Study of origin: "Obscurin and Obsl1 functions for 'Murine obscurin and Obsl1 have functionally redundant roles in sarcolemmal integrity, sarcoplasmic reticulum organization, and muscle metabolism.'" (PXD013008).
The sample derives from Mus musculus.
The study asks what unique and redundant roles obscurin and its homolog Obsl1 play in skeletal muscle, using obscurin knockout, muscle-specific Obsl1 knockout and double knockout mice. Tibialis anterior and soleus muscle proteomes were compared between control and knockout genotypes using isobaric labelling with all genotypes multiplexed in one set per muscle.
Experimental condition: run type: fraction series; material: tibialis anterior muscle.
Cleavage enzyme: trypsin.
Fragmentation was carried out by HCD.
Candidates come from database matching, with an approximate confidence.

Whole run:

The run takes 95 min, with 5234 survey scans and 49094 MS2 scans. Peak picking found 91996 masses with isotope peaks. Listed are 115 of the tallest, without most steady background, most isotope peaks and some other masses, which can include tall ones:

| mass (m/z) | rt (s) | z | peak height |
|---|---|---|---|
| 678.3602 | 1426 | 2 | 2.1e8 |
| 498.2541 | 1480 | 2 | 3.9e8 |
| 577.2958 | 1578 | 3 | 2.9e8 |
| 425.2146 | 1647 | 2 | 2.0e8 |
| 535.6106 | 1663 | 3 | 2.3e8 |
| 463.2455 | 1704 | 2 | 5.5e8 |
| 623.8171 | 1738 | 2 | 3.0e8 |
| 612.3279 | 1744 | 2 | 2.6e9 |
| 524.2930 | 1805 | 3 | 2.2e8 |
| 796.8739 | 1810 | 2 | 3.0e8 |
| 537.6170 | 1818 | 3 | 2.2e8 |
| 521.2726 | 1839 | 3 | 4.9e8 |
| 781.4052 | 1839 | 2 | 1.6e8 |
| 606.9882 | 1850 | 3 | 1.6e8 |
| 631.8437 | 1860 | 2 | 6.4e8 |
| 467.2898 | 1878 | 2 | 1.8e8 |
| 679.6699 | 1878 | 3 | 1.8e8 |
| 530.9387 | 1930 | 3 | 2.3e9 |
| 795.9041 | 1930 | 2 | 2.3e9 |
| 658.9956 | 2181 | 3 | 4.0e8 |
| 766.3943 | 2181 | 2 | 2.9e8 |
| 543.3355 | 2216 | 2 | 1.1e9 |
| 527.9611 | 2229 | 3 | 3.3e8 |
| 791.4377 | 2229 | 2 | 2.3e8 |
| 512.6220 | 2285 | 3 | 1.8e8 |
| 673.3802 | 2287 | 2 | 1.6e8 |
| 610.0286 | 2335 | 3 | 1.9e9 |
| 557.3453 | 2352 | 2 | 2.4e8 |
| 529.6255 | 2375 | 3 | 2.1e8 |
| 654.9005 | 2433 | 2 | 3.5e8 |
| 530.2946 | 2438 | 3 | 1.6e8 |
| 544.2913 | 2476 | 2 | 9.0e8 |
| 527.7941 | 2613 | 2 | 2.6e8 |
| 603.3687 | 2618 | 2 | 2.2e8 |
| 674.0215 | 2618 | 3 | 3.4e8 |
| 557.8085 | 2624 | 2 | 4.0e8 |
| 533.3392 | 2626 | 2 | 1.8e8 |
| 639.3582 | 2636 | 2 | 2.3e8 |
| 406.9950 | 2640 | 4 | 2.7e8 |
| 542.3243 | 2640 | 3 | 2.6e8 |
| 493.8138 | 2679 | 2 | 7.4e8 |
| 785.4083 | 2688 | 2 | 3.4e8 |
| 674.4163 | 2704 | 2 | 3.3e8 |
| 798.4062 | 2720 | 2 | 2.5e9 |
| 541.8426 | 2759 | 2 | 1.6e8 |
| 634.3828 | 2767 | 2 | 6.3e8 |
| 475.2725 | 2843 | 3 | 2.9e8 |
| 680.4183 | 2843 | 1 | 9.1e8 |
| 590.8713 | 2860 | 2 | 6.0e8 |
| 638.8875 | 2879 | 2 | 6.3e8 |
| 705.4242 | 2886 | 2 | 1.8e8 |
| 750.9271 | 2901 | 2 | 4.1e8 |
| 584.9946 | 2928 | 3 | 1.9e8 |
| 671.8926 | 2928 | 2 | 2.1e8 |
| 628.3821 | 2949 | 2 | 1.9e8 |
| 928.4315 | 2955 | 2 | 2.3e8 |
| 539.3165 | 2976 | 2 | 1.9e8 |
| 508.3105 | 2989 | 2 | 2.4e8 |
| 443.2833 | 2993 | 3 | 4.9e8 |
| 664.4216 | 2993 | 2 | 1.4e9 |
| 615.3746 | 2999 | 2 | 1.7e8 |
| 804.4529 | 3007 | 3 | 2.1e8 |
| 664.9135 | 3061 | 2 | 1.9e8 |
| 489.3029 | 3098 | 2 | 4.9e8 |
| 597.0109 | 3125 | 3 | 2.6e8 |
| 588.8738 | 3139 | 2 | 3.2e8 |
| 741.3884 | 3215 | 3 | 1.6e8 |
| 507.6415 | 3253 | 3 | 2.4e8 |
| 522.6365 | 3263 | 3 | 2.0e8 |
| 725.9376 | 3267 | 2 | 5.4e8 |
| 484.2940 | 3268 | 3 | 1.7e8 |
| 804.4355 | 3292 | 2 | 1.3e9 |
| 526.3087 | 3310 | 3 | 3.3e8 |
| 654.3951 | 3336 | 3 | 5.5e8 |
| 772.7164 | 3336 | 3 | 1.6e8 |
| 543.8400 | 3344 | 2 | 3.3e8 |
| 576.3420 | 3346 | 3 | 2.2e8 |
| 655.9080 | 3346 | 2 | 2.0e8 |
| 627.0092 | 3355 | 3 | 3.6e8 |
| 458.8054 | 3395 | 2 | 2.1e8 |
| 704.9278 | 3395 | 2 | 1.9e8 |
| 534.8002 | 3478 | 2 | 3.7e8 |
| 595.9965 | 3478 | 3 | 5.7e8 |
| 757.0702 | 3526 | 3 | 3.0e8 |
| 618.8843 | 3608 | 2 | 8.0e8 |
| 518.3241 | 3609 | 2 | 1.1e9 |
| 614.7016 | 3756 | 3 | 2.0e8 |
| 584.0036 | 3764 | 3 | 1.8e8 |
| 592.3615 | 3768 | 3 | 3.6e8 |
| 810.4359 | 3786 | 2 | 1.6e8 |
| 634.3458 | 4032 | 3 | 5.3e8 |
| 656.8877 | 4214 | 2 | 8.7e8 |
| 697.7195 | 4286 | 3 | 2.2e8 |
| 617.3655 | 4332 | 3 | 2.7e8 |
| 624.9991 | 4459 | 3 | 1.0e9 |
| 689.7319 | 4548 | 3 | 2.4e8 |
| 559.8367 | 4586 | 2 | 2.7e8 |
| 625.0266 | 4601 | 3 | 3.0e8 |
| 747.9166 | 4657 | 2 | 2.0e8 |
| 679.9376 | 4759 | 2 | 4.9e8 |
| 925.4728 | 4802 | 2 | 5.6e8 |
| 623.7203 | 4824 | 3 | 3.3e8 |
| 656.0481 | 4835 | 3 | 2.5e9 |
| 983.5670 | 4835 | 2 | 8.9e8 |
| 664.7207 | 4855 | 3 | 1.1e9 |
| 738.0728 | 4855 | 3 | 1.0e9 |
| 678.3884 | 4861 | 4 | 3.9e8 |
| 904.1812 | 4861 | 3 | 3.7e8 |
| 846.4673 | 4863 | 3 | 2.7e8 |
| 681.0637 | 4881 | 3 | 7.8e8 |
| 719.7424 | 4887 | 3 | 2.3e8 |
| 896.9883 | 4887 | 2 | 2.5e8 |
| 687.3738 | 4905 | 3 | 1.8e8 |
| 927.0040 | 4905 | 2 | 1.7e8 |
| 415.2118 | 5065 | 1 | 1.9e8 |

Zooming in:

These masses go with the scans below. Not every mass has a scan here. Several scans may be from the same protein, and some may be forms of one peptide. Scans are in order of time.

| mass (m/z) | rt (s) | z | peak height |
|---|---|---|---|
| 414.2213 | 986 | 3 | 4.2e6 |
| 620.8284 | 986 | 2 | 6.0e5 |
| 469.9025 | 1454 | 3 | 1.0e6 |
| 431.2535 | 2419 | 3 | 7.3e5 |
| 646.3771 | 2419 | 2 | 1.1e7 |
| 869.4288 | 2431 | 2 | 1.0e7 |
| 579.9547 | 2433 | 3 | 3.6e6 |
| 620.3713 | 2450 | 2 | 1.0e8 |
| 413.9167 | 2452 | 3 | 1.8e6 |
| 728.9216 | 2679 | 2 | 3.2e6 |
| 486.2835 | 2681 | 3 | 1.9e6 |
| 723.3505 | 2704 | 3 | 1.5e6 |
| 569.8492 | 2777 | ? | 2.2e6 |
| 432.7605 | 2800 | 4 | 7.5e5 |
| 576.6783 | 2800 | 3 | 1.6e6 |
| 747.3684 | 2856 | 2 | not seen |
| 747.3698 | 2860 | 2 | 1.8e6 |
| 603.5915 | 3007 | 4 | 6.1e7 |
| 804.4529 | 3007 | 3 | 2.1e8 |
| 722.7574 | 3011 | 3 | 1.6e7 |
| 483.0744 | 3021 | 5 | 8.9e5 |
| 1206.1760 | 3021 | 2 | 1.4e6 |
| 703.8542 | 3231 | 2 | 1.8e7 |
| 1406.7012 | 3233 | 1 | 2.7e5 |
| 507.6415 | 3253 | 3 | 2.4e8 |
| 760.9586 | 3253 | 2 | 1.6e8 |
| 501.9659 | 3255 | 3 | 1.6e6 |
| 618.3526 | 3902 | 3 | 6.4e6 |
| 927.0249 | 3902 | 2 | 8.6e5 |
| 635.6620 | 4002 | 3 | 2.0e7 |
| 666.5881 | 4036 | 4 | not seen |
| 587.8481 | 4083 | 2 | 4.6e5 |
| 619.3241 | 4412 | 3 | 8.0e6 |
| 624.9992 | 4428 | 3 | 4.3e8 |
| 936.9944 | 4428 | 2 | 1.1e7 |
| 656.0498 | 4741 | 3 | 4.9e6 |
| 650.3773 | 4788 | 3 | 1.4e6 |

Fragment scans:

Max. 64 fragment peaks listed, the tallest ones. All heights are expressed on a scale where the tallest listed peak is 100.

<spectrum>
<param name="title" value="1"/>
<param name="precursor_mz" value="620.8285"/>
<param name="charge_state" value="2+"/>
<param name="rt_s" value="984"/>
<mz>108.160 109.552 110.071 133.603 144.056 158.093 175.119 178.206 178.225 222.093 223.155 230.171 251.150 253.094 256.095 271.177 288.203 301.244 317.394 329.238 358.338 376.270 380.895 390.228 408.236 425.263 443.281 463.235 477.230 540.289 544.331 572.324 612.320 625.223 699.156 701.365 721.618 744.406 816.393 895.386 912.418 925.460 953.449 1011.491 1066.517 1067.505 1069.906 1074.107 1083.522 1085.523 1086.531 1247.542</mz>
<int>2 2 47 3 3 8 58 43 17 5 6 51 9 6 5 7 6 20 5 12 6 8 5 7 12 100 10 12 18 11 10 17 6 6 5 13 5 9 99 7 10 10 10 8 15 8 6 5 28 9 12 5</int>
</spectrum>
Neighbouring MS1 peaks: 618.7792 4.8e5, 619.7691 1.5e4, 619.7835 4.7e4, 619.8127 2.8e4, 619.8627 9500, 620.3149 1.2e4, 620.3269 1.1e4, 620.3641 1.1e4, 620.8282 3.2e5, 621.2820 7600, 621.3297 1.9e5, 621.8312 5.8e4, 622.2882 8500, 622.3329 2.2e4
Interpretation: (+229.16)-VNEEDHLR 99%
Assignments:
ion	m/z
immonium H	110.071
y1-NH3	158.093
y1	175.119
internal HL-CO	223.155
intact tag	230.171
internal HL	251.150
internal DH	253.094
y2-NH3	271.177
y2	288.203
a1	301.244
b1	329.238
y3-NH3	408.236
y3	425.263
b2	443.281
b6^2+	477.230
y4	540.289
a3	544.331
b3	572.324
prec-NH3^2+	612.320
b4	701.365
b5	816.393
y7-NH3	895.386
y7	912.418
a6	925.460
b6	953.449

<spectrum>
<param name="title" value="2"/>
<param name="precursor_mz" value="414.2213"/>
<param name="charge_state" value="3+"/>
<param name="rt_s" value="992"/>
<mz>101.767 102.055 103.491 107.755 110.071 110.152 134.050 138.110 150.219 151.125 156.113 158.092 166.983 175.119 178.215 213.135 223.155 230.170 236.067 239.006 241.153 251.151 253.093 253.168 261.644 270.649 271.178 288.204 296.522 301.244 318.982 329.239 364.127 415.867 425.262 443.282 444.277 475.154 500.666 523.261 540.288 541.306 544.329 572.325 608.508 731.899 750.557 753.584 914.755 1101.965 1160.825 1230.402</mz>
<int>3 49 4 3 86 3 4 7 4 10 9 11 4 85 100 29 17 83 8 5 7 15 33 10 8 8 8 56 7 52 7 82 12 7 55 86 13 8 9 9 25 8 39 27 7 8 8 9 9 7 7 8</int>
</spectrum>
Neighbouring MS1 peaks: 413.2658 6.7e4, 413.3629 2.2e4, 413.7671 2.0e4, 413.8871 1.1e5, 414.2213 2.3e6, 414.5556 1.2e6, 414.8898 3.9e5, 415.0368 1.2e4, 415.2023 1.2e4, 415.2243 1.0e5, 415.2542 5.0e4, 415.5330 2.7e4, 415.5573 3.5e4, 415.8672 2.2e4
Same neutral mass as scan 1, in a different charge state and at about the same time. The peaks in common include scan 1's b1, b2, b3, y1, y2, y3 and y4.
Interpretation: (+229.16)-VNEEDHLR 99%
Assignments:
ion	m/z
immonium E	102.055
immonium H	110.071
y1-NH3	158.092
y1	175.119
y3^2+	213.135
internal HL-CO	223.155
intact tag	230.170
internal HL	251.151
internal DH	253.093
y4-H2O^2+	261.644
y4^2+	270.649
y2-NH3	271.178
y2	288.204
a1	301.244
b1	329.239
y3	425.262
b2	443.282
y4-NH3	523.261
y4	540.288
a3	544.329
b3	572.325

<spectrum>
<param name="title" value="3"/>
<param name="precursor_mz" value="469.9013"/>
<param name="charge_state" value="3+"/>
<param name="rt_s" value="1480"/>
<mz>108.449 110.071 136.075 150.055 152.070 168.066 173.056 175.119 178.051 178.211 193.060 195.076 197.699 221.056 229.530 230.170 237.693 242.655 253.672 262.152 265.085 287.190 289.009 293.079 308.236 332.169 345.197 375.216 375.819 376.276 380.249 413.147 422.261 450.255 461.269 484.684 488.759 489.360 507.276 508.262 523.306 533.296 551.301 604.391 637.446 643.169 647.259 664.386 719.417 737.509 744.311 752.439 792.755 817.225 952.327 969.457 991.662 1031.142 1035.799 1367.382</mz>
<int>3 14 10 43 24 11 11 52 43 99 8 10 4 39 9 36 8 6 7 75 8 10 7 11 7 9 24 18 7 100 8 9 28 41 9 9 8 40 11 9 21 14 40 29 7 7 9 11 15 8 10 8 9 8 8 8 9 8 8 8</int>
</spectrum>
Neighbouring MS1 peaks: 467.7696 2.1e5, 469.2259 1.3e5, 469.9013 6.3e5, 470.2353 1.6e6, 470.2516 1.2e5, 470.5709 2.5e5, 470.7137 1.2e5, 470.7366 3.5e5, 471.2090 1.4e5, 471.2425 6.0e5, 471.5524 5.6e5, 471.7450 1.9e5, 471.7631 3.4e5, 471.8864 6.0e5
Interpretation: (+229.16)-GYTLPPHC(+47.98)SR 90%
Assignments:
ion	m/z
immonium H	110.071
immonium Y	136.075
y1	175.119
intact tag	230.170
y2	262.152
b1	287.190
y3	413.147
a2	422.261
b2	450.255
a3	523.306
b3-H2O	533.296
b3	551.301
y5	647.259
b4	664.386
y6	744.311

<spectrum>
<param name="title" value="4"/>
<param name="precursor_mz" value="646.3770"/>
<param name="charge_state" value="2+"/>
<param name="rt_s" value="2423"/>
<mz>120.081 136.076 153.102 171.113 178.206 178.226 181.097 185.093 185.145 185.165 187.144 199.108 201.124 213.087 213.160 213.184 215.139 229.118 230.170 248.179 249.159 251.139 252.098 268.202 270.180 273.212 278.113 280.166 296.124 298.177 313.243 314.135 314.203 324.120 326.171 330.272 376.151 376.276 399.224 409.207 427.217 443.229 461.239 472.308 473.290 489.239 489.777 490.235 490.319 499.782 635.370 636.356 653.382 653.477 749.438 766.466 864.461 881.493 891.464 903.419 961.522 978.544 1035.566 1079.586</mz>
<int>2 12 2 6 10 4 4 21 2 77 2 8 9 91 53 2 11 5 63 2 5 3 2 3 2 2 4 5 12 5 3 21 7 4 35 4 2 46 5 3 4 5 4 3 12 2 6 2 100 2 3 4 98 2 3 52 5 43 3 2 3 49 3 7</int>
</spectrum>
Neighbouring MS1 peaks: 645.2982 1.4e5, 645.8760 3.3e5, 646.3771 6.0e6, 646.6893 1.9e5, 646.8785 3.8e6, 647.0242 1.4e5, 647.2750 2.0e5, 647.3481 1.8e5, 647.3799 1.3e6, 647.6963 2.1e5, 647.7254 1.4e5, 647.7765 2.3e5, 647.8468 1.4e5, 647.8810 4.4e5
Interpretation: VLTPDLYNK(+229.16) 99%
Assignments:
ion	m/z
immonium Y	136.076
internal TP-CO	171.113
internal TP-H2O	181.097
internal PD-CO	185.093
a2	185.165
internal LT-CO	187.144
internal TP	199.108
internal DL-CO	201.124
internal PD	213.087
b2	213.160
internal LT	215.139
internal DL	229.118
intact tag	230.170
internal YN	278.113
internal TPD-H2O	296.124
internal TPD	314.135
b3	314.203
internal PDL	326.171
y1	376.276
internal LTPD	427.217
y2-H2O	472.308
y2-NH3	473.290
y6^2+	489.777
y2	490.319
y3-H2O	635.370
y3-NH3	636.356
y3	653.382
y4-NH3	749.438
y4	766.466
y5-NH3	864.461
y5	881.493
y6-NH3	961.522
y6	978.544
y7	1079.586

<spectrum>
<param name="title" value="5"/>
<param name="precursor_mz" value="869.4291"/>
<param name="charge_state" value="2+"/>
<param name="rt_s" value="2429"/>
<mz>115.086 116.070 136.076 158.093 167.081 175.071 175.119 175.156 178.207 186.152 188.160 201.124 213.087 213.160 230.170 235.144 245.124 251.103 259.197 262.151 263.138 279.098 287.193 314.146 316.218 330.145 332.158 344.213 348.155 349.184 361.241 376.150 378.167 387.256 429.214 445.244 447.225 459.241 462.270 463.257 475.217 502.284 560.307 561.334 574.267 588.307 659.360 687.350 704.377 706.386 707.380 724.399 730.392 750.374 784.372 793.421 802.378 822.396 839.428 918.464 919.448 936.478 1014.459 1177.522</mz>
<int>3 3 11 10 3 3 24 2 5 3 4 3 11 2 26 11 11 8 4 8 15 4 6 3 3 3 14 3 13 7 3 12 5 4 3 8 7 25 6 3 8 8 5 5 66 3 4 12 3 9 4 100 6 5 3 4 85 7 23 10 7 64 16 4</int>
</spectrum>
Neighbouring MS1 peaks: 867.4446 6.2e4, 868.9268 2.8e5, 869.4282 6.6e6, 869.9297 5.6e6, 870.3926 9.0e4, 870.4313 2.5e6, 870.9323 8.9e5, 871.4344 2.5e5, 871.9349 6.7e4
Interpretation: (+229.16)-GGDDLDPN(+0.98)YVLSSR 99%
Assignments:
ion	m/z
immonium Y	136.076
y1-NH3	158.093
internal SS	175.071
y1	175.119
internal LS	201.124
internal DP	213.087
internal VL	213.160
intact tag	230.170
internal YV-CO	235.144
y2-NH3	245.124
internal N(+0.98)Y-CO	251.103
a1	259.197
y2	262.151
internal YV	263.138
internal N(+0.98)Y	279.098
b1	287.193
a2	316.218
y3-NH3	332.158
b2	344.213
y3	349.184
internal PN(+0.98)Y	376.150
internal N(+0.98)YV	378.167
y4-NH3	445.244
b3	459.241
y4	462.270
internal YVLS	463.257
internal PN(+0.98)YV	475.217
y5	561.334
b4	574.267
internal PN(+0.98)YVL	588.307
a5	659.360
b5	687.350
y6-H2O	706.386
y6	724.399
b6-H2O	784.372
b6	802.378
y7-NH3	822.396
y7	839.428
y8-H2O	918.464
y8-NH3	919.448
y8	936.478
b8	1014.459
b9	1177.522

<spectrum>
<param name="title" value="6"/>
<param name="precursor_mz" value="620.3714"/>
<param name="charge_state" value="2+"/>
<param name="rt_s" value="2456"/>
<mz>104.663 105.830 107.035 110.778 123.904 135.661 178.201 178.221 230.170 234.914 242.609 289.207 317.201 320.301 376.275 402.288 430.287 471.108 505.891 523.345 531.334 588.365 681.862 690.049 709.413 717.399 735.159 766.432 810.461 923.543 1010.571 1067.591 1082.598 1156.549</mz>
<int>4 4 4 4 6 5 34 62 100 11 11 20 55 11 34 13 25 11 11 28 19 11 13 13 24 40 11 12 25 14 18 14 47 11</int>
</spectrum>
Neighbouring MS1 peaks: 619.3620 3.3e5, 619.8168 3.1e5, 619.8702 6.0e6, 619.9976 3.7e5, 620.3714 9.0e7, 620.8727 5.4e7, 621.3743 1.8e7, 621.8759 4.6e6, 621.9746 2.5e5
Interpretation: (+229.16)-SLTGEFK(+229.16) 99%
Assignments:
ion	m/z
intact tag	230.170
a1	289.207
b1	317.201
y1	376.275
a2	402.288
b2	430.287
y2	523.345
b3	531.334
b4	588.365
y4	709.413
b5	717.399
y5	810.461
y6	923.543

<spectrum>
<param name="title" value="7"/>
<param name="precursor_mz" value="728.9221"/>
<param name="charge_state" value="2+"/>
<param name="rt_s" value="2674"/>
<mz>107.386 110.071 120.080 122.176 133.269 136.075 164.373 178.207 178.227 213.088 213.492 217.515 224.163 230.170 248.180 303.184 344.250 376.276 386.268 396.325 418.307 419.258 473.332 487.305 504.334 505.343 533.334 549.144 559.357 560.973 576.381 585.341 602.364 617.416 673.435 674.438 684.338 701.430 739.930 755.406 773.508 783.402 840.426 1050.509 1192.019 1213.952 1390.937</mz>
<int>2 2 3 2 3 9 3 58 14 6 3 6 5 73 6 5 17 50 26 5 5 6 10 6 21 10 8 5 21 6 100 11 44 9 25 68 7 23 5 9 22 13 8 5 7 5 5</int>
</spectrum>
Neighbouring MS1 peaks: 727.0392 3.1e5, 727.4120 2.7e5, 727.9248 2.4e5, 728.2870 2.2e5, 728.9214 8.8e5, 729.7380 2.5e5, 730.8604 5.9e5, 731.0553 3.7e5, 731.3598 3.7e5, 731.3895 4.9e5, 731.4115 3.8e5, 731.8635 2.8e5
Interpretation: (+229.16)-RFC(+47.98)VGLQK(+229.16) 90%
Assignments:
ion	m/z
immonium F	120.080
intact tag	230.170
y1	376.276
b1	386.268
y2-NH3	487.305
y2	504.334
a2	505.343
b2	533.334
y3	617.416
y4	674.438
b3	684.338
a4	755.406
y5	773.508
b4	783.402
b5	840.426

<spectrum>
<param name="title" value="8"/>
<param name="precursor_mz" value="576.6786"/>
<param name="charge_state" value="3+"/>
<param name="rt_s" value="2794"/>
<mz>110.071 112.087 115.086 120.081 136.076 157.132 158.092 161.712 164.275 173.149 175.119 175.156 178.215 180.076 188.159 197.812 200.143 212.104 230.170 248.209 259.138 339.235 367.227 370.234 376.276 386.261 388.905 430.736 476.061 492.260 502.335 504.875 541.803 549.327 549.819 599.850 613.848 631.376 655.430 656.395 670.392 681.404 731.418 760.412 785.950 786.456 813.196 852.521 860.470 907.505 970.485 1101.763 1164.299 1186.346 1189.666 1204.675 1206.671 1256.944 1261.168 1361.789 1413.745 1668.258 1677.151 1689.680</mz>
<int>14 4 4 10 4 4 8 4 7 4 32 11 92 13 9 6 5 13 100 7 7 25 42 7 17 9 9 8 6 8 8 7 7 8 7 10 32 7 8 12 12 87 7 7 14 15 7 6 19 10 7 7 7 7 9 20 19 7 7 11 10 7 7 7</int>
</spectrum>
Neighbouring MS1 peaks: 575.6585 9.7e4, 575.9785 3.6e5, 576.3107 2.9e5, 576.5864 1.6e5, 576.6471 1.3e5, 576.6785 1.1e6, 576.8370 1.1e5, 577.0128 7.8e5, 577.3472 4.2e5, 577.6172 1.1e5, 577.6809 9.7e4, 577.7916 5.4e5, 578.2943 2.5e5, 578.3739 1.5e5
Interpretation: (+229.16)-HPK(+229.16)FEEILTR 99%
Assignments:
ion	m/z
immonium H	110.071
immonium R-NH3	112.087
immonium F	120.081
y1-NH3	158.092
y1	175.119
intact tag	230.170
y2-NH3	259.138
a1	339.235
b1	367.227
y4	502.335
b5^2+	549.327
b6^2+	613.848
y5	631.376
b7^2+	670.392
y9^2+	681.404
y6	760.412
internal PK(+229.16)FEE	860.470
y7	907.505
y9	1361.789

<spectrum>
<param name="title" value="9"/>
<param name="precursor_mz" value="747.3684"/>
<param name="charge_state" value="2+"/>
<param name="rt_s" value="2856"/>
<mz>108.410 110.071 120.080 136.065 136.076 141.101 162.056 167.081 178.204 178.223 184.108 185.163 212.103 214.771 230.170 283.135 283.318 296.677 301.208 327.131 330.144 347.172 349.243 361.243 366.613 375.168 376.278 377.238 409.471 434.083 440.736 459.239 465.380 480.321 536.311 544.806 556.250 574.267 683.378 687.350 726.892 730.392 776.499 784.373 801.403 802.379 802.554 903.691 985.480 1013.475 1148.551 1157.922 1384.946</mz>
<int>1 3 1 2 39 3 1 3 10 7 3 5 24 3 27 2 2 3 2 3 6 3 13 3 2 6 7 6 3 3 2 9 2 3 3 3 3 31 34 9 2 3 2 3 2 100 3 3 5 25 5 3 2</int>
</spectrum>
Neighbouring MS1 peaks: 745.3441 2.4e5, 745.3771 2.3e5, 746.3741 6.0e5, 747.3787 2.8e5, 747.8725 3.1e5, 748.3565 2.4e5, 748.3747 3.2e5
Interpretation: (+229.16)-GGDDLDPNYVLS 40%
Assignments:
ion	m/z
immonium Y	136.076
internal PN-CO	184.108
internal PN	212.103
intact tag	230.170
internal DPN	327.131
internal PNY	375.168
b3	459.239
b4	574.267
b5	687.350
b6-H2O	784.373
b6	802.379
a8	985.480
b8	1013.475

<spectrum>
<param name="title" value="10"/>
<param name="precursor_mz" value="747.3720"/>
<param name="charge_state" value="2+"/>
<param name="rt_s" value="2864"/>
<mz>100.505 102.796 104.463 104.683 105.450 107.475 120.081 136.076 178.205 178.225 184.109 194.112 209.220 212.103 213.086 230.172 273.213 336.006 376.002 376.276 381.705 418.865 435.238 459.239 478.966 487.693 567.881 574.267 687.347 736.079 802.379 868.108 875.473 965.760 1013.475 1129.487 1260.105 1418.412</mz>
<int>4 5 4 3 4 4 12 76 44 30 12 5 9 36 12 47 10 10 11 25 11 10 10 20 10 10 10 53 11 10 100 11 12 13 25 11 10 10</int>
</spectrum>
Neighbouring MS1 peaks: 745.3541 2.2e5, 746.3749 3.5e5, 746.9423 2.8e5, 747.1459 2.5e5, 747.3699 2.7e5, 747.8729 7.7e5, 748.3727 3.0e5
Compared with scan 5, this peptide measures about 244.11 Da lighter. Shared peaks include scan 5's b3, b4, b5 and b6.
Interpretation: (+229.16)-GGDDLDPNYVLS 55%
Assignments:
ion	m/z
immonium Y	136.076
internal PN-CO	184.109
internal PN	212.103
internal DP	213.086
intact tag	230.172
b3	459.239
b4	574.267
b5	687.347
b6	802.379
b8	1013.475

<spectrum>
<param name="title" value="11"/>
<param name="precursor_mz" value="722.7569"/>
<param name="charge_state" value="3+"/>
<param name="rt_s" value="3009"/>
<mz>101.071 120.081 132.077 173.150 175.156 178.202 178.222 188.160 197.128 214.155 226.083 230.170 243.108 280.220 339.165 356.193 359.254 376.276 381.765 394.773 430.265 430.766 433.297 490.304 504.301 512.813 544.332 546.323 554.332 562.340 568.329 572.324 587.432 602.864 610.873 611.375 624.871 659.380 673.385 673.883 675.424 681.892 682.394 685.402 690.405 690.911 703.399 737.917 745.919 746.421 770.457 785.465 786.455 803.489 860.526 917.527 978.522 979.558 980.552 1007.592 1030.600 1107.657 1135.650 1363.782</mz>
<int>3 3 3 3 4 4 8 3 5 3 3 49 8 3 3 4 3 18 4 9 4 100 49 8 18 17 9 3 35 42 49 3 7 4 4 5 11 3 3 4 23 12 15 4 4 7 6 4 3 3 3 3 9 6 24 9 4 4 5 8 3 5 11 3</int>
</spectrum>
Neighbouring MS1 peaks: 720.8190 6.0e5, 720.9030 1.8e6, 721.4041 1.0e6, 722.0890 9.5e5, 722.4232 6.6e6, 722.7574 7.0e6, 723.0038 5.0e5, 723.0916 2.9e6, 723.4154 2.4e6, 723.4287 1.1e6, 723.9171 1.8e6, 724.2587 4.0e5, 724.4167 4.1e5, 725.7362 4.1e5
Interpretation: (+229.16)-K(+229.16)GTDFQLNQLEGK(+229.16) with an M+1 precursor 90%
Assignments:
ion	m/z
immonium Q	101.071
immonium F	120.081
intact tag	230.170
internal NQ	243.108
internal QLN	356.193
y1-NH3	359.254
y1	376.276
b4^2+	430.766
y2	433.297
b5^2+	504.301
y3-H2O	544.332
y3	562.340
b6^2+	568.329
b1	587.432
b7^2+	624.871
b8-NH3^2+	673.385
b8-NH3^2+ isotope	673.883
y4	675.424
b8^2+	681.892
b8^2+ isotope	682.394
b9^2+	745.919
b9^2+ isotope	746.421
y5-H2O	785.465
y5-NH3	786.455
y5	803.489
b4	860.526
y6	917.527
b5	1007.592
y7	1030.600
a6	1107.657
b6	1135.650

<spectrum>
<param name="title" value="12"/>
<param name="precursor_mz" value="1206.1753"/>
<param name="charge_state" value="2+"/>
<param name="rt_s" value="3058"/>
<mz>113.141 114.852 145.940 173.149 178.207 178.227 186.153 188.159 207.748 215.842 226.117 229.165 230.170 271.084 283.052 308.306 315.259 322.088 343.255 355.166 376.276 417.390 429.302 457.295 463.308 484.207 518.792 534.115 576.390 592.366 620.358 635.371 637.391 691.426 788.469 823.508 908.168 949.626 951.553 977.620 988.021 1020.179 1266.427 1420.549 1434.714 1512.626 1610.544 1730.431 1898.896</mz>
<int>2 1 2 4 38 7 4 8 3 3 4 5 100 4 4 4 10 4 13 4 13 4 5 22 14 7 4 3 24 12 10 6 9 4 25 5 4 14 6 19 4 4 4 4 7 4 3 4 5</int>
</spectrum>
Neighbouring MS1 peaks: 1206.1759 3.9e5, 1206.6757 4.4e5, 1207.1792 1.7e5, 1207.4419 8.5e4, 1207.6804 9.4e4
Interpretation: (+229.16)-LNYK(+229.16)PQEEYPDLSK(+229.16) 99%
Assignments:
ion	m/z
intact tag	230.170
a1	315.259
b1	343.255
y1	376.276
a2	429.302
b2	457.295
y2	463.308
internal PQEE	484.207
y3	576.390
a3	592.366
b3	620.358
internal NYK(+229.16)	635.371
y4	691.426
y5	788.469
a4	949.626
y6	951.553
b4	977.620
y10	1434.714

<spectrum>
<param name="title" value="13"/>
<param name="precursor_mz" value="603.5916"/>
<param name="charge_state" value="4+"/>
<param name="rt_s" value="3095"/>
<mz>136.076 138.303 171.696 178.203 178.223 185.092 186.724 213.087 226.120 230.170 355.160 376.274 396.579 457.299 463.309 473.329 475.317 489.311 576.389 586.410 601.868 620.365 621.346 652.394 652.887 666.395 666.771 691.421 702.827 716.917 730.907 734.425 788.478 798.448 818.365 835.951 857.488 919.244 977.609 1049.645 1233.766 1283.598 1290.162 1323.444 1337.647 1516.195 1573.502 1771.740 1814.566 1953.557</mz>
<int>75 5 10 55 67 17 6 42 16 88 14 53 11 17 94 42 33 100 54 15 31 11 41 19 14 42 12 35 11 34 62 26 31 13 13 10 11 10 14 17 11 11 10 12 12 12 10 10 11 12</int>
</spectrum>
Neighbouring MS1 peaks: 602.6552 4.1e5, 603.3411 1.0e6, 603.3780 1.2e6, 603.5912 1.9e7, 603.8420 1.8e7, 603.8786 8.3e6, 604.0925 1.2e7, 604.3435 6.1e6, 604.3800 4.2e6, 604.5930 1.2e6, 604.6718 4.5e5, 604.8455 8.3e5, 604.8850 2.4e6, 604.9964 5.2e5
The same neutral mass as scan 12, at another charge. Shared peaks include that scan's b2, b3, b4, y1, y2, y3, y4 and y5.
Interpretation: (+229.16)-LNYK(+229.16)PQEEYPDLSK(+229.16) 99%
Assignments:
ion	m/z
immonium Y	136.076
internal PD-CO	185.092
internal PD	213.087
internal PQ	226.120
intact tag	230.170
internal PQE	355.160
y1	376.274
b2	457.299
y2	463.309
b4^2+	489.311
y3	576.389
b6^2+	601.868
b3	620.365
b7^2+	666.395
y4	691.421
b8^2+	730.907
y5	788.478
b4	977.609

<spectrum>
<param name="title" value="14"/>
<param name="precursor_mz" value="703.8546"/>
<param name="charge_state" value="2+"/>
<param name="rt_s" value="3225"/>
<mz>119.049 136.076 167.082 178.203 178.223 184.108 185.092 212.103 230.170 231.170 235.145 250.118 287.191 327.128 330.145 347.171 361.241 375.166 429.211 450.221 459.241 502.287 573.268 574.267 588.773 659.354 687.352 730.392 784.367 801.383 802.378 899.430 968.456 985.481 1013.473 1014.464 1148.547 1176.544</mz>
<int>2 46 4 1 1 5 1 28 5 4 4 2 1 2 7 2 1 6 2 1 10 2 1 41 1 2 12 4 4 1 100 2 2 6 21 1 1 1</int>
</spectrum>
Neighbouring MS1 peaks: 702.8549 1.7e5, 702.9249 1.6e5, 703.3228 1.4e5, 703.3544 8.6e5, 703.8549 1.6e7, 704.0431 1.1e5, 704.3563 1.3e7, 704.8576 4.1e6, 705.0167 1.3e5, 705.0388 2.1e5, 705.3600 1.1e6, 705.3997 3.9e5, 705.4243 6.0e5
Against scan 5, this peptide measures about 331.15 Da lighter. Shared peaks include that scan's b1, b3, b4, b5 and b6.
Interpretation: (+229.16)-GGDDLDPNYVL 99%
Assignments:
ion	m/z
immonium Y	136.076
internal PN-CO	184.108
internal PN	212.103
intact tag	230.170
y2	231.170
b1	287.191
internal DPN	327.128
internal PNY	375.166
b3	459.241
b4	574.267
a5	659.354
b5	687.352
b6-H2O	784.367
b6	802.378
b7	899.430
a8	985.481
b8	1013.473
a9	1148.547
b9	1176.544

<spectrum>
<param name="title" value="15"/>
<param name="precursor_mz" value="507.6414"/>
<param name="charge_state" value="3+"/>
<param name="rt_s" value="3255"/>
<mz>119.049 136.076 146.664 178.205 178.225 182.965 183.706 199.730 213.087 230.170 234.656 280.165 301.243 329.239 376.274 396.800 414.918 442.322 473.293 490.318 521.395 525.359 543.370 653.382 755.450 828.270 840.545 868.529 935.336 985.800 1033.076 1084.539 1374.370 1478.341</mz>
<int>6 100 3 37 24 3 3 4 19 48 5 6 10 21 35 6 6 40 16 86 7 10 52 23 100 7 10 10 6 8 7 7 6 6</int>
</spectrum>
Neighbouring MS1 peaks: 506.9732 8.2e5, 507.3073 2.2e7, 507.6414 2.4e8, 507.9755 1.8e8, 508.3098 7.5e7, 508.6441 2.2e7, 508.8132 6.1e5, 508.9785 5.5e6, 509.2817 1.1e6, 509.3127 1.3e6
Compared with scan 4, this peptide measures about 229.16 Da heavier. Shared peaks include scan 4's y1, y2 and y3. Moved by the same mass: that scan's b2 to 442.322, b3 to 543.370.
Interpretation: (+229.16)-VLTPDLYNK(+229.16) 99%
Assignments:
ion	m/z
immonium Y	136.076
internal PD	213.087
intact tag	230.170
a1	301.243
b1	329.239
y1	376.274
b2	442.322
y2-NH3	473.293
y2	490.318
b3-H2O	525.359
b3	543.370
y3	653.382
b5	755.450
b6	868.529

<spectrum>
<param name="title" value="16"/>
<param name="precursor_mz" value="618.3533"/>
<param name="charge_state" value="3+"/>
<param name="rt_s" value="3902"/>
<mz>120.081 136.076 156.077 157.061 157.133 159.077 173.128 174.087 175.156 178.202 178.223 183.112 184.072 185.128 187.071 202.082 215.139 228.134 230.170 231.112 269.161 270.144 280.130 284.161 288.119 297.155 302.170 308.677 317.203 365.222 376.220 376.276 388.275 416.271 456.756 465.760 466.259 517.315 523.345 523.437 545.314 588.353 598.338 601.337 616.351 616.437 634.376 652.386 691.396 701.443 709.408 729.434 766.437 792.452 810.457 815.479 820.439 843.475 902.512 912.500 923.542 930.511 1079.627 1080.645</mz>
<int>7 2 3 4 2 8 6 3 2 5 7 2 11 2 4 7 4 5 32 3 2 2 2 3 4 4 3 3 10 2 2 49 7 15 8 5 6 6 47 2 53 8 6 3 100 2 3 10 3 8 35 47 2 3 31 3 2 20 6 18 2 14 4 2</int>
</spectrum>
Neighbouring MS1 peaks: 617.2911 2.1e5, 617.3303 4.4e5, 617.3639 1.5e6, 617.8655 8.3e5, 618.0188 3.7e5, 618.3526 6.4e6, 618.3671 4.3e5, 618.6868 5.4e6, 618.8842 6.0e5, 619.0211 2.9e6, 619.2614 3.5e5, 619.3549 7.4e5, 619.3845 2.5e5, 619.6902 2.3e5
Against scan 6, this peptide measures about 613.31 Da heavier. The peaks in common include scan 6's b1, y1, y2, y4, y5 and y6.
Interpretation: (+229.16)-SVEALNSLTGEFK(+229.16) 99%
Assignments:
ion	m/z
immonium F	120.081
internal AL-CO	157.133
internal TG	159.077
internal NS-CO	174.087
internal NS-H2O	184.072
internal AL	185.128
internal GE	187.071
internal NS	202.082
internal LT	215.139
internal LN	228.134
intact tag	230.170
internal SLT-H2O	284.161
internal TGE	288.119
internal SLT	302.170
b1	317.203
y1	376.276
a2	388.275
b2	416.271
a3	517.315
y2	523.345
b3	545.314
a4	588.353
b4-H2O	598.338
b4	616.351
y3-H2O	634.376
y3	652.386
y4-H2O	691.396
a5	701.443
y4	709.408
b5	729.434
y5-H2O	792.452
y5	810.457
a6	815.479
b6	843.475
a7	902.512
b7-H2O	912.500
y6	923.542
b7	930.511

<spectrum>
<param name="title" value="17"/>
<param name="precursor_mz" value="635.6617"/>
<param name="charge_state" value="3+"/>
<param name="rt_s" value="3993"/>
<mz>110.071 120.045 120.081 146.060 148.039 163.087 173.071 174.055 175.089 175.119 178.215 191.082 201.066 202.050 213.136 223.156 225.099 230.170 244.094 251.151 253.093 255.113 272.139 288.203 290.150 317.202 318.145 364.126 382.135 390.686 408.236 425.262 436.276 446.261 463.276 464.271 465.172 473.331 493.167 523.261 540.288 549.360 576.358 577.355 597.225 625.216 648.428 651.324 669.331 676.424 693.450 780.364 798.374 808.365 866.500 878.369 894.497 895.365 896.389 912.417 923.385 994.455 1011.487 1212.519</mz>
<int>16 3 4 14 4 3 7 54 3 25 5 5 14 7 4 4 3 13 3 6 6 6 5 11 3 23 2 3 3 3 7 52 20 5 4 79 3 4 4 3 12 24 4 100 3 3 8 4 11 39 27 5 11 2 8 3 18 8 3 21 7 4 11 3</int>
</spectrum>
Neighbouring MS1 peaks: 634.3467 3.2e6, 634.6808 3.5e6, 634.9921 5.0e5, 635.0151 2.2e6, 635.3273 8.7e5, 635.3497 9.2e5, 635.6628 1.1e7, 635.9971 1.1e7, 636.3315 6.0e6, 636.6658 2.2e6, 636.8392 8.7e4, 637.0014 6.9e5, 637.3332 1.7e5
Relative to scan 1, the neutral mass is about 664.32 Da heavier. The peaks in common include scan 1's y1, y2, y3, y4 and y7.
Interpretation: (+229.16)-SFLVW(+31.99)VNEEDHLR 90%
Assignments:
ion	m/z
immonium H	110.071
immonium F	120.081
y1	175.119
y3^2+	213.136
internal HL-CO	223.156
internal DH-CO	225.099
intact tag	230.170
internal NE	244.094
internal HL	251.151
internal DH	253.093
y2	288.203
internal VW(+31.99)-CO	290.150
b1	317.202
internal VW(+31.99)	318.145
internal EDH-H2O	364.126
internal EDH	382.135
y6-H2O^2+	390.686
y3-NH3	408.236
y3	425.262
a2	436.276
b2-H2O	446.261
b2	464.271
y4-NH3	523.261
y4	540.288
a3	549.360
b3	577.355
a4	648.428
y5-H2O	651.324
y5	669.331
b4	676.424
y6-H2O	780.364
y6	798.374
a5	866.500
b5	894.497
y7	912.417
y8-NH3	994.455
y8	1011.487
y9-NH3	1212.519

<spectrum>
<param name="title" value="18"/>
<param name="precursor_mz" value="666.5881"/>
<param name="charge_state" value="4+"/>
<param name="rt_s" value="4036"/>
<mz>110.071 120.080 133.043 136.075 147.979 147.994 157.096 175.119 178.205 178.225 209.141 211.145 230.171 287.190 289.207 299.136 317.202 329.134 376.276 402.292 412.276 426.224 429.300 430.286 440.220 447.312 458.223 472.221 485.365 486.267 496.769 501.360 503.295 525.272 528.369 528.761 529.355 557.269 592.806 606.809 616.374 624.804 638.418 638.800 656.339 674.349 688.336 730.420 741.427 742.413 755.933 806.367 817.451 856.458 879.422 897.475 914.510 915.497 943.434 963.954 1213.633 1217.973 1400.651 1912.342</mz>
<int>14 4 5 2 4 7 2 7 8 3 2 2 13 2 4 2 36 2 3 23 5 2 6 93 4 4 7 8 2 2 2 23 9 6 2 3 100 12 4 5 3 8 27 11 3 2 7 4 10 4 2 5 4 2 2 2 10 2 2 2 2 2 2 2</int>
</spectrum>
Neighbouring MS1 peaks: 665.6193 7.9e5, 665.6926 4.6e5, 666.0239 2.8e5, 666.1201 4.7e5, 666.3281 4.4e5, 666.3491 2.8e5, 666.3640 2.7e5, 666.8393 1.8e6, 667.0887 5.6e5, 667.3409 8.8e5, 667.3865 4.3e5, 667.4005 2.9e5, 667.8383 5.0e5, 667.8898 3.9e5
Interpretation: (+229.16)-M(+15.99)WNEHLGYVLTC(+57.02)PSNLGTGLR 95%
Assignments:
ion	m/z
immonium H	110.071
immonium C(cam)	133.043
immonium Y	136.075
y1	175.119
intact tag	230.171
b5^2+	472.221
y5-NH3	486.267
y5	503.295
b6^2+	528.761
b7^2+	557.269
y6	616.374
b8^2+	638.800
b9^2+	688.336
y7	730.420
b4	806.367
y8	817.451
y9-NH3	897.475
y9	914.510
b5	943.434

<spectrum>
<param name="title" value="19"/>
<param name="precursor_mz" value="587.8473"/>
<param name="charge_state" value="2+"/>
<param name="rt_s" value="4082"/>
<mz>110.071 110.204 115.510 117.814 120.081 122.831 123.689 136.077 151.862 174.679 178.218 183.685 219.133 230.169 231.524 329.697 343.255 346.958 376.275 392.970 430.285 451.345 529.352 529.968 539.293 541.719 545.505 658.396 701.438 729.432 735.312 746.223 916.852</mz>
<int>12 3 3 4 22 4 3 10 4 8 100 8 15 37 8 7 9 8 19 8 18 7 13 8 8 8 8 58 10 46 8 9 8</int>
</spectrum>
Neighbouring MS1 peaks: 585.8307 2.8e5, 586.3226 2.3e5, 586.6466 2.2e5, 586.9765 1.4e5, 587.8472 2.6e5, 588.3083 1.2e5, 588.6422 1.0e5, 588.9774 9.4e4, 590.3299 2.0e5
Interpretation: (+229.16)-LSVEALNSL 99%
Assignments:
ion	m/z
y2	219.133
intact tag	230.169
b1	343.255
b2	430.285
b3	529.352
b4	658.396
a5	701.438
b5	729.432

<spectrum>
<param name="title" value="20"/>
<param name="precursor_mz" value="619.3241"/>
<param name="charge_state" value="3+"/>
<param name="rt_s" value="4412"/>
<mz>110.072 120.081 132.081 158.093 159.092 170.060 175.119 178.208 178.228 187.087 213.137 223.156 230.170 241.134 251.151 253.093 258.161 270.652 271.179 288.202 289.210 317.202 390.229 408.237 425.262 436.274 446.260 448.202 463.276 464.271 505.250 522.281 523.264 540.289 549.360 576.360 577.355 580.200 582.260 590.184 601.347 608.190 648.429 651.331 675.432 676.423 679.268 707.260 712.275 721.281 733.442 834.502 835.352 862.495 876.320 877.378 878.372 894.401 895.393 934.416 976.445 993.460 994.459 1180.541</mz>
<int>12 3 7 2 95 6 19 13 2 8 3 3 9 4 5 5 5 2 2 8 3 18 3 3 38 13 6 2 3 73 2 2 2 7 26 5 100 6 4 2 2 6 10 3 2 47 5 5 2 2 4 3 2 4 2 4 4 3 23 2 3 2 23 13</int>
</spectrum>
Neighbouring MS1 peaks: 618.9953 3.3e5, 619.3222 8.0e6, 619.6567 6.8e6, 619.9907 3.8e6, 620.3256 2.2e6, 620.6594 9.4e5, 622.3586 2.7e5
Against scan 17, this peptide measures about 49.01 Da lighter. The peaks in common include scan 17's b2, b3, b4, y1, y2, y3, y3^2+ and y4.
Interpretation: (+229.16)-SFLVWVN(-17.03)EEDHLR 75%
Assignments:
ion	m/z
immonium H	110.072
immonium F	120.081
y1-NH3	158.093
immonium W	159.092
y1	175.119
y3^2+	213.137
internal HL-CO	223.156
intact tag	230.170
internal HL	251.151
internal DH	253.093
y2-NH3	271.179
y2	288.202
a1	289.210
b1	317.202
y3-NH3	408.237
y3	425.262
a2	436.274
b2-H2O	446.260
y7^2+	448.202
b2	464.271
y4-H2O	522.281
y4-NH3	523.264
y4	540.289
a3	549.360
b3	577.355
y9-NH3^2+	582.260
a4	648.429
b4	676.423
b5	862.495
y7-H2O	877.378
y7-NH3	878.372
y7	895.393
y8-H2O	976.445
y8	994.459
y9	1180.541

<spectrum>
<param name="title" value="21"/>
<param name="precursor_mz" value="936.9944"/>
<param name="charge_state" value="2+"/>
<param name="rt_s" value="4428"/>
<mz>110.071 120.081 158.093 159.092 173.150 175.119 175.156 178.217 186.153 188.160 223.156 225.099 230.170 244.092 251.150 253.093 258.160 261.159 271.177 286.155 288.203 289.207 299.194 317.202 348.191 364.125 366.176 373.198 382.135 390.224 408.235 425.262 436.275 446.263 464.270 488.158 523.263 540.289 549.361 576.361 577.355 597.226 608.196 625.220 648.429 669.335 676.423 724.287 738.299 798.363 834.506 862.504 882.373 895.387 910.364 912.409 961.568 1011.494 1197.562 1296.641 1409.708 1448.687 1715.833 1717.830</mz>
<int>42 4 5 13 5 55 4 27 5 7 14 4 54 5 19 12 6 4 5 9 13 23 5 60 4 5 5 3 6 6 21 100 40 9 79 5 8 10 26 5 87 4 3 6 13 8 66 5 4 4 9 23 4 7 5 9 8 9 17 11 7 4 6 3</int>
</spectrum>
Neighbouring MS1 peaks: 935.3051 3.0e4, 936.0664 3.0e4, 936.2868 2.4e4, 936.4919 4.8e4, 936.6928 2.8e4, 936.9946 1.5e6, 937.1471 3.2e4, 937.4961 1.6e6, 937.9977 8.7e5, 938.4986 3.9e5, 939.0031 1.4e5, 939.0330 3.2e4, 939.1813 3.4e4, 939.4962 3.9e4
Compared with scan 17, this peptide measures about 31.99 Da lighter. The peaks in common include that scan's b4, y1, y2, y3, y4, y5, y7 and y8. Shifted by that mass: scan 17's b5 to 862.504.
Interpretation: (+229.16)-SFLVWVNEEDHLR 99%
Assignments:
ion	m/z
immonium H	110.071
immonium F	120.081
y1-NH3	158.093
immonium W	159.092
y1	175.119
internal HL-CO	223.156
internal DH-CO	225.099
intact tag	230.170
internal NE	244.092
internal HL	251.150
internal DH	253.093
internal VW-CO	258.160
internal FL	261.159
y2-NH3	271.177
internal VW	286.155
y2	288.203
a1	289.207
b1	317.202
internal EDH-H2O	364.125
internal DHL	366.176
internal EDH	382.135
y3-NH3	408.235
y3	425.262
a2	436.275
b2-H2O	446.263
b2	464.270
y4-NH3	523.263
y4	540.289
a3	549.361
b3	577.355
a4	648.429
y5	669.335
b4	676.423
a5	834.506
b5	862.504
y7-NH3	895.387
y7	912.409
b6	961.568
y8	1011.494
y9	1197.562
y10	1296.641
y11	1409.708

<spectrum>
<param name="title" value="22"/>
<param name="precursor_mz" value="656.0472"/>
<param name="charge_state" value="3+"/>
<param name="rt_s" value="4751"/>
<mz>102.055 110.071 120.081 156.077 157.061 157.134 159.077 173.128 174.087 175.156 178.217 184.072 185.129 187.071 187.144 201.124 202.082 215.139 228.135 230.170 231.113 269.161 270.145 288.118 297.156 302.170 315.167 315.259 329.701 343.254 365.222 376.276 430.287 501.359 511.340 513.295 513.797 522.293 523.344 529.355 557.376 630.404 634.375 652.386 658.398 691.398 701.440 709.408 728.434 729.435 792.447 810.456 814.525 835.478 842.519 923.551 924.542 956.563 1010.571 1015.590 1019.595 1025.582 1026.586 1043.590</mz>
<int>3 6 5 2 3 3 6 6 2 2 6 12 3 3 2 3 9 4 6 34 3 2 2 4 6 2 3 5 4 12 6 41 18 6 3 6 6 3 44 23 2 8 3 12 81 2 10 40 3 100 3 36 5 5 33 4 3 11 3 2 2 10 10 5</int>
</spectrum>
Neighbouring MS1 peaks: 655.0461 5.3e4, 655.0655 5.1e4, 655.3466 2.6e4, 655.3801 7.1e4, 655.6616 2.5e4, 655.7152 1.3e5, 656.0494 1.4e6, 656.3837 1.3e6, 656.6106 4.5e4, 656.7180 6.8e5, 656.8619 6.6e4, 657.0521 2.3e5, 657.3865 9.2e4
Relative to scan 16, the neutral mass is about 113.08 Da heavier. Shared peaks include that scan's y1, y2, y3, y4 and y5. Moved by the same mass: that scan's b1 to 430.287 (b2 here), b2 to 529.355 (b3 here), b3 to 658.398 (b4 here), b4 to 729.435 (b5 here), b5 to 842.519 (b6 here).
Interpretation: (+229.16)-LSVEALNSLTGEFK(+229.16) 99%
Assignments:
ion	m/z
immonium E	102.055
immonium F	120.081
internal AL-CO	157.134
internal TG	159.077
internal SL-CO	173.128
internal NS-CO	174.087
internal NS-H2O	184.072
internal AL	185.129
internal GE	187.071
internal LT-CO	187.144
internal SL	201.124
internal NS	202.082
internal LT	215.139
internal LN	228.135
intact tag	230.170
internal TGE	288.118
internal LNS-H2O	297.156
internal SLT	302.170
internal LNS	315.167
a1	315.259
b1	343.254
y1	376.276
b2	430.287
a3	501.359
b3-H2O	511.340
y2	523.344
b3	529.355
a4	630.404
y3-H2O	634.375
y3	652.386
b4	658.398
y4-H2O	691.398
a5	701.440
y4	709.408
b5	729.435
y5-H2O	792.447
y5	810.456
a6	814.525
b6	842.519
b7	956.563
y7	1010.571
b8-H2O	1025.582
b8-H2O isotope	1026.586
b8	1043.590

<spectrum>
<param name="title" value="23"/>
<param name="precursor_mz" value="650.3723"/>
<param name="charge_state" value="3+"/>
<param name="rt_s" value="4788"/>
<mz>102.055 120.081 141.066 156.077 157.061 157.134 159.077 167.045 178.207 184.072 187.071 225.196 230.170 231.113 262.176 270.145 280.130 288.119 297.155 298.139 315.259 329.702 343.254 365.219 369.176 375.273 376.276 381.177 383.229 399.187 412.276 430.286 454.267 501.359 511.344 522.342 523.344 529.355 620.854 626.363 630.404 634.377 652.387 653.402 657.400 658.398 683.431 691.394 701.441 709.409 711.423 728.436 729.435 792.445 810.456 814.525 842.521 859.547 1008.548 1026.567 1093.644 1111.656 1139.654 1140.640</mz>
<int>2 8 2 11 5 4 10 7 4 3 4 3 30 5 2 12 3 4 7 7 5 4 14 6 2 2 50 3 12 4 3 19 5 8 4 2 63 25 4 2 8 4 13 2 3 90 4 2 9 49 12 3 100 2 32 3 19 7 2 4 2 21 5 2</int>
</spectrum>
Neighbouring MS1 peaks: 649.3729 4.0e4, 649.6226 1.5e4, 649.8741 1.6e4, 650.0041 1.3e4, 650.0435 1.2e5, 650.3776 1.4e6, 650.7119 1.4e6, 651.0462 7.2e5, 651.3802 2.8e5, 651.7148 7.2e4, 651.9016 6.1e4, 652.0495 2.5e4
Compared with scan 22, the neutral mass is about 17.02 Da lighter. Recurring here: scan 22's b4, b5, b6, y1, y2, y3, y4 and y5. Shifted by that mass: scan 22's b8 to 1026.567.
Interpretation: (+229.16)-LSVEALN(-17.03)SLTGEFK(+229.16) 75%
Assignments:
ion	m/z
immonium E	102.055
immonium F	120.081
internal TG-H2O	141.066
internal TG	159.077
internal GE	187.071
intact tag	230.170
y2^2+	262.176
internal LN(-17.03)S-H2O	280.130
internal TGE	288.119
internal LN(-17.03)S	298.139
a1	315.259
b1	343.254
internal ALN(-17.03)S	369.176
y1	376.276
internal N(-17.03)SLT	399.187
b2-H2O	412.276
b2	430.286
a3	501.359
b3-H2O	511.344
y2	523.344
b3	529.355
a4	630.404
y3-H2O	634.377
y3	652.387
b4	658.398
y4-H2O	691.394
a5	701.441
y4	709.409
b5-H2O	711.423
b5	729.435
y5-H2O	792.445
y5	810.456
a6	814.525
b6	842.521
b8-H2O	1008.548
b8	1026.567
a9	1111.656
b9	1139.654

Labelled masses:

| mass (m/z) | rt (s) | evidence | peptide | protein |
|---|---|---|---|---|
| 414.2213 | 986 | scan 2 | (+229.16)-VNEEDHLR | Ckm |
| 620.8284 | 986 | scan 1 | (+229.16)-VNEEDHLR | Ckm |
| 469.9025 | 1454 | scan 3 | (+229.16)-GYTLPPHC(+47.98)SR | Ckm |
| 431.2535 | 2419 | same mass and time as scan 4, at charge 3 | VLTPDLYNK(+229.16) | Ckm |
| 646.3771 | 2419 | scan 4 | VLTPDLYNK(+229.16) | Ckm |
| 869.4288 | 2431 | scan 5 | (+229.16)-GGDDLDPN(+0.98)YVLSSR | Ckm (or a close relative) |
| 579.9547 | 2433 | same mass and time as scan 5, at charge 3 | (+229.16)-GGDDLDPN(+0.98)YVLSSR | Ckm (or a close relative) |
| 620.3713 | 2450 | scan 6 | (+229.16)-SLTGEFK(+229.16) | Ckm |
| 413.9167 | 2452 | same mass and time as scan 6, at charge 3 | (+229.16)-SLTGEFK(+229.16) | Ckm |
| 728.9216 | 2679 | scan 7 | (+229.16)-RFC(+47.98)VGLQK(+229.16) | Ckm |
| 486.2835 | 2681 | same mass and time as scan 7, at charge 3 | (+229.16)-RFC(+47.98)VGLQK(+229.16) | Ckm |
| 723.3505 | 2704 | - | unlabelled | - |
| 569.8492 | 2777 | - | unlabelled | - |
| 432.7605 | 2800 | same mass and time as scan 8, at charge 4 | (+229.16)-HPK(+229.16)FEEILTR | Ckm |
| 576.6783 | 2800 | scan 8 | (+229.16)-HPK(+229.16)FEEILTR | Ckm |
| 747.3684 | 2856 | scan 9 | (+229.16)-GGDDLDPNYVLS (only a guess) | Ckm (or a close relative), if the peptide is right |
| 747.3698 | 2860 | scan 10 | (+229.16)-GGDDLDPNYVLS (uncertain) | Ckm (or a close relative), if the peptide is right |
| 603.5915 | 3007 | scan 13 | (+229.16)-LNYK(+229.16)PQEEYPDLSK(+229.16) | Ckm |
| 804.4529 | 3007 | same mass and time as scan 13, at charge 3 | (+229.16)-LNYK(+229.16)PQEEYPDLSK(+229.16) | Ckm |
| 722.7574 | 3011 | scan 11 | (+229.16)-K(+229.16)GTDFQLNQLEGK(+229.16) with an M+1 precursor | Tf |
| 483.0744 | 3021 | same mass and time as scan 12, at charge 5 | (+229.16)-LNYK(+229.16)PQEEYPDLSK(+229.16) | Ckm |
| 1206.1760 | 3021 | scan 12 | (+229.16)-LNYK(+229.16)PQEEYPDLSK(+229.16) | Ckm |
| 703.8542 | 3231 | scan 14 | (+229.16)-GGDDLDPNYVL | Ckm (or a close relative) |
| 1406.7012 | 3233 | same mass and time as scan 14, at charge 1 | (+229.16)-GGDDLDPNYVL | Ckm (or a close relative) |
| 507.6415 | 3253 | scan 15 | (+229.16)-VLTPDLYNK(+229.16) | Ckm |
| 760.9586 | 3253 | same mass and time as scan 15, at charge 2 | (+229.16)-VLTPDLYNK(+229.16) | Ckm |
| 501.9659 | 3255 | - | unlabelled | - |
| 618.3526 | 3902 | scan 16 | (+229.16)-SVEALNSLTGEFK(+229.16) | Ckm |
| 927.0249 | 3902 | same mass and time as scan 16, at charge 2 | (+229.16)-SVEALNSLTGEFK(+229.16) | Ckm |
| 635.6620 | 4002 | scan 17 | (+229.16)-SFLVW(+31.99)VNEEDHLR | Ckm |
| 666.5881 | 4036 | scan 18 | (+229.16)-M(+15.99)WNEHLGYVLTC(+57.02)PSNLGTGLR | Ckm |
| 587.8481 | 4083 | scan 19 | (+229.16)-LSVEALNSL | Ckm |
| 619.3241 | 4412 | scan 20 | (+229.16)-SFLVWVN(-17.03)EEDHLR (uncertain) | Ckm, if the peptide is right |
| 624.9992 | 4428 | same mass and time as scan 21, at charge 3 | (+229.16)-SFLVWVNEEDHLR | Ckm |
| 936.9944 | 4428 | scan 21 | (+229.16)-SFLVWVNEEDHLR | Ckm |
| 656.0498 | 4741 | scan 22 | (+229.16)-LSVEALNSLTGEFK(+229.16) | Ckm |
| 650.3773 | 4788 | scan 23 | (+229.16)-LSVEALN(-17.03)SLTGEFK(+229.16) (uncertain) | Ckm, if the peptide is right |

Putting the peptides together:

- Scans 1, 2, 3, 4, 5, 6, 7, 8, 12, 13, 14, 15, 16, 17, 18, 19, 21 and 22: 14 peptides of Creatine kinase M-type (Ckm, P07310). These scans cover residues 12-25, 33-41, 117-130, 139-148, 157-170, 224-236, 252-259, 272-292 and 305-314 of its 381 residues. 2 of the peptides could also come from a close relative. Scans 9, 10, 20 and 23 may belong here too.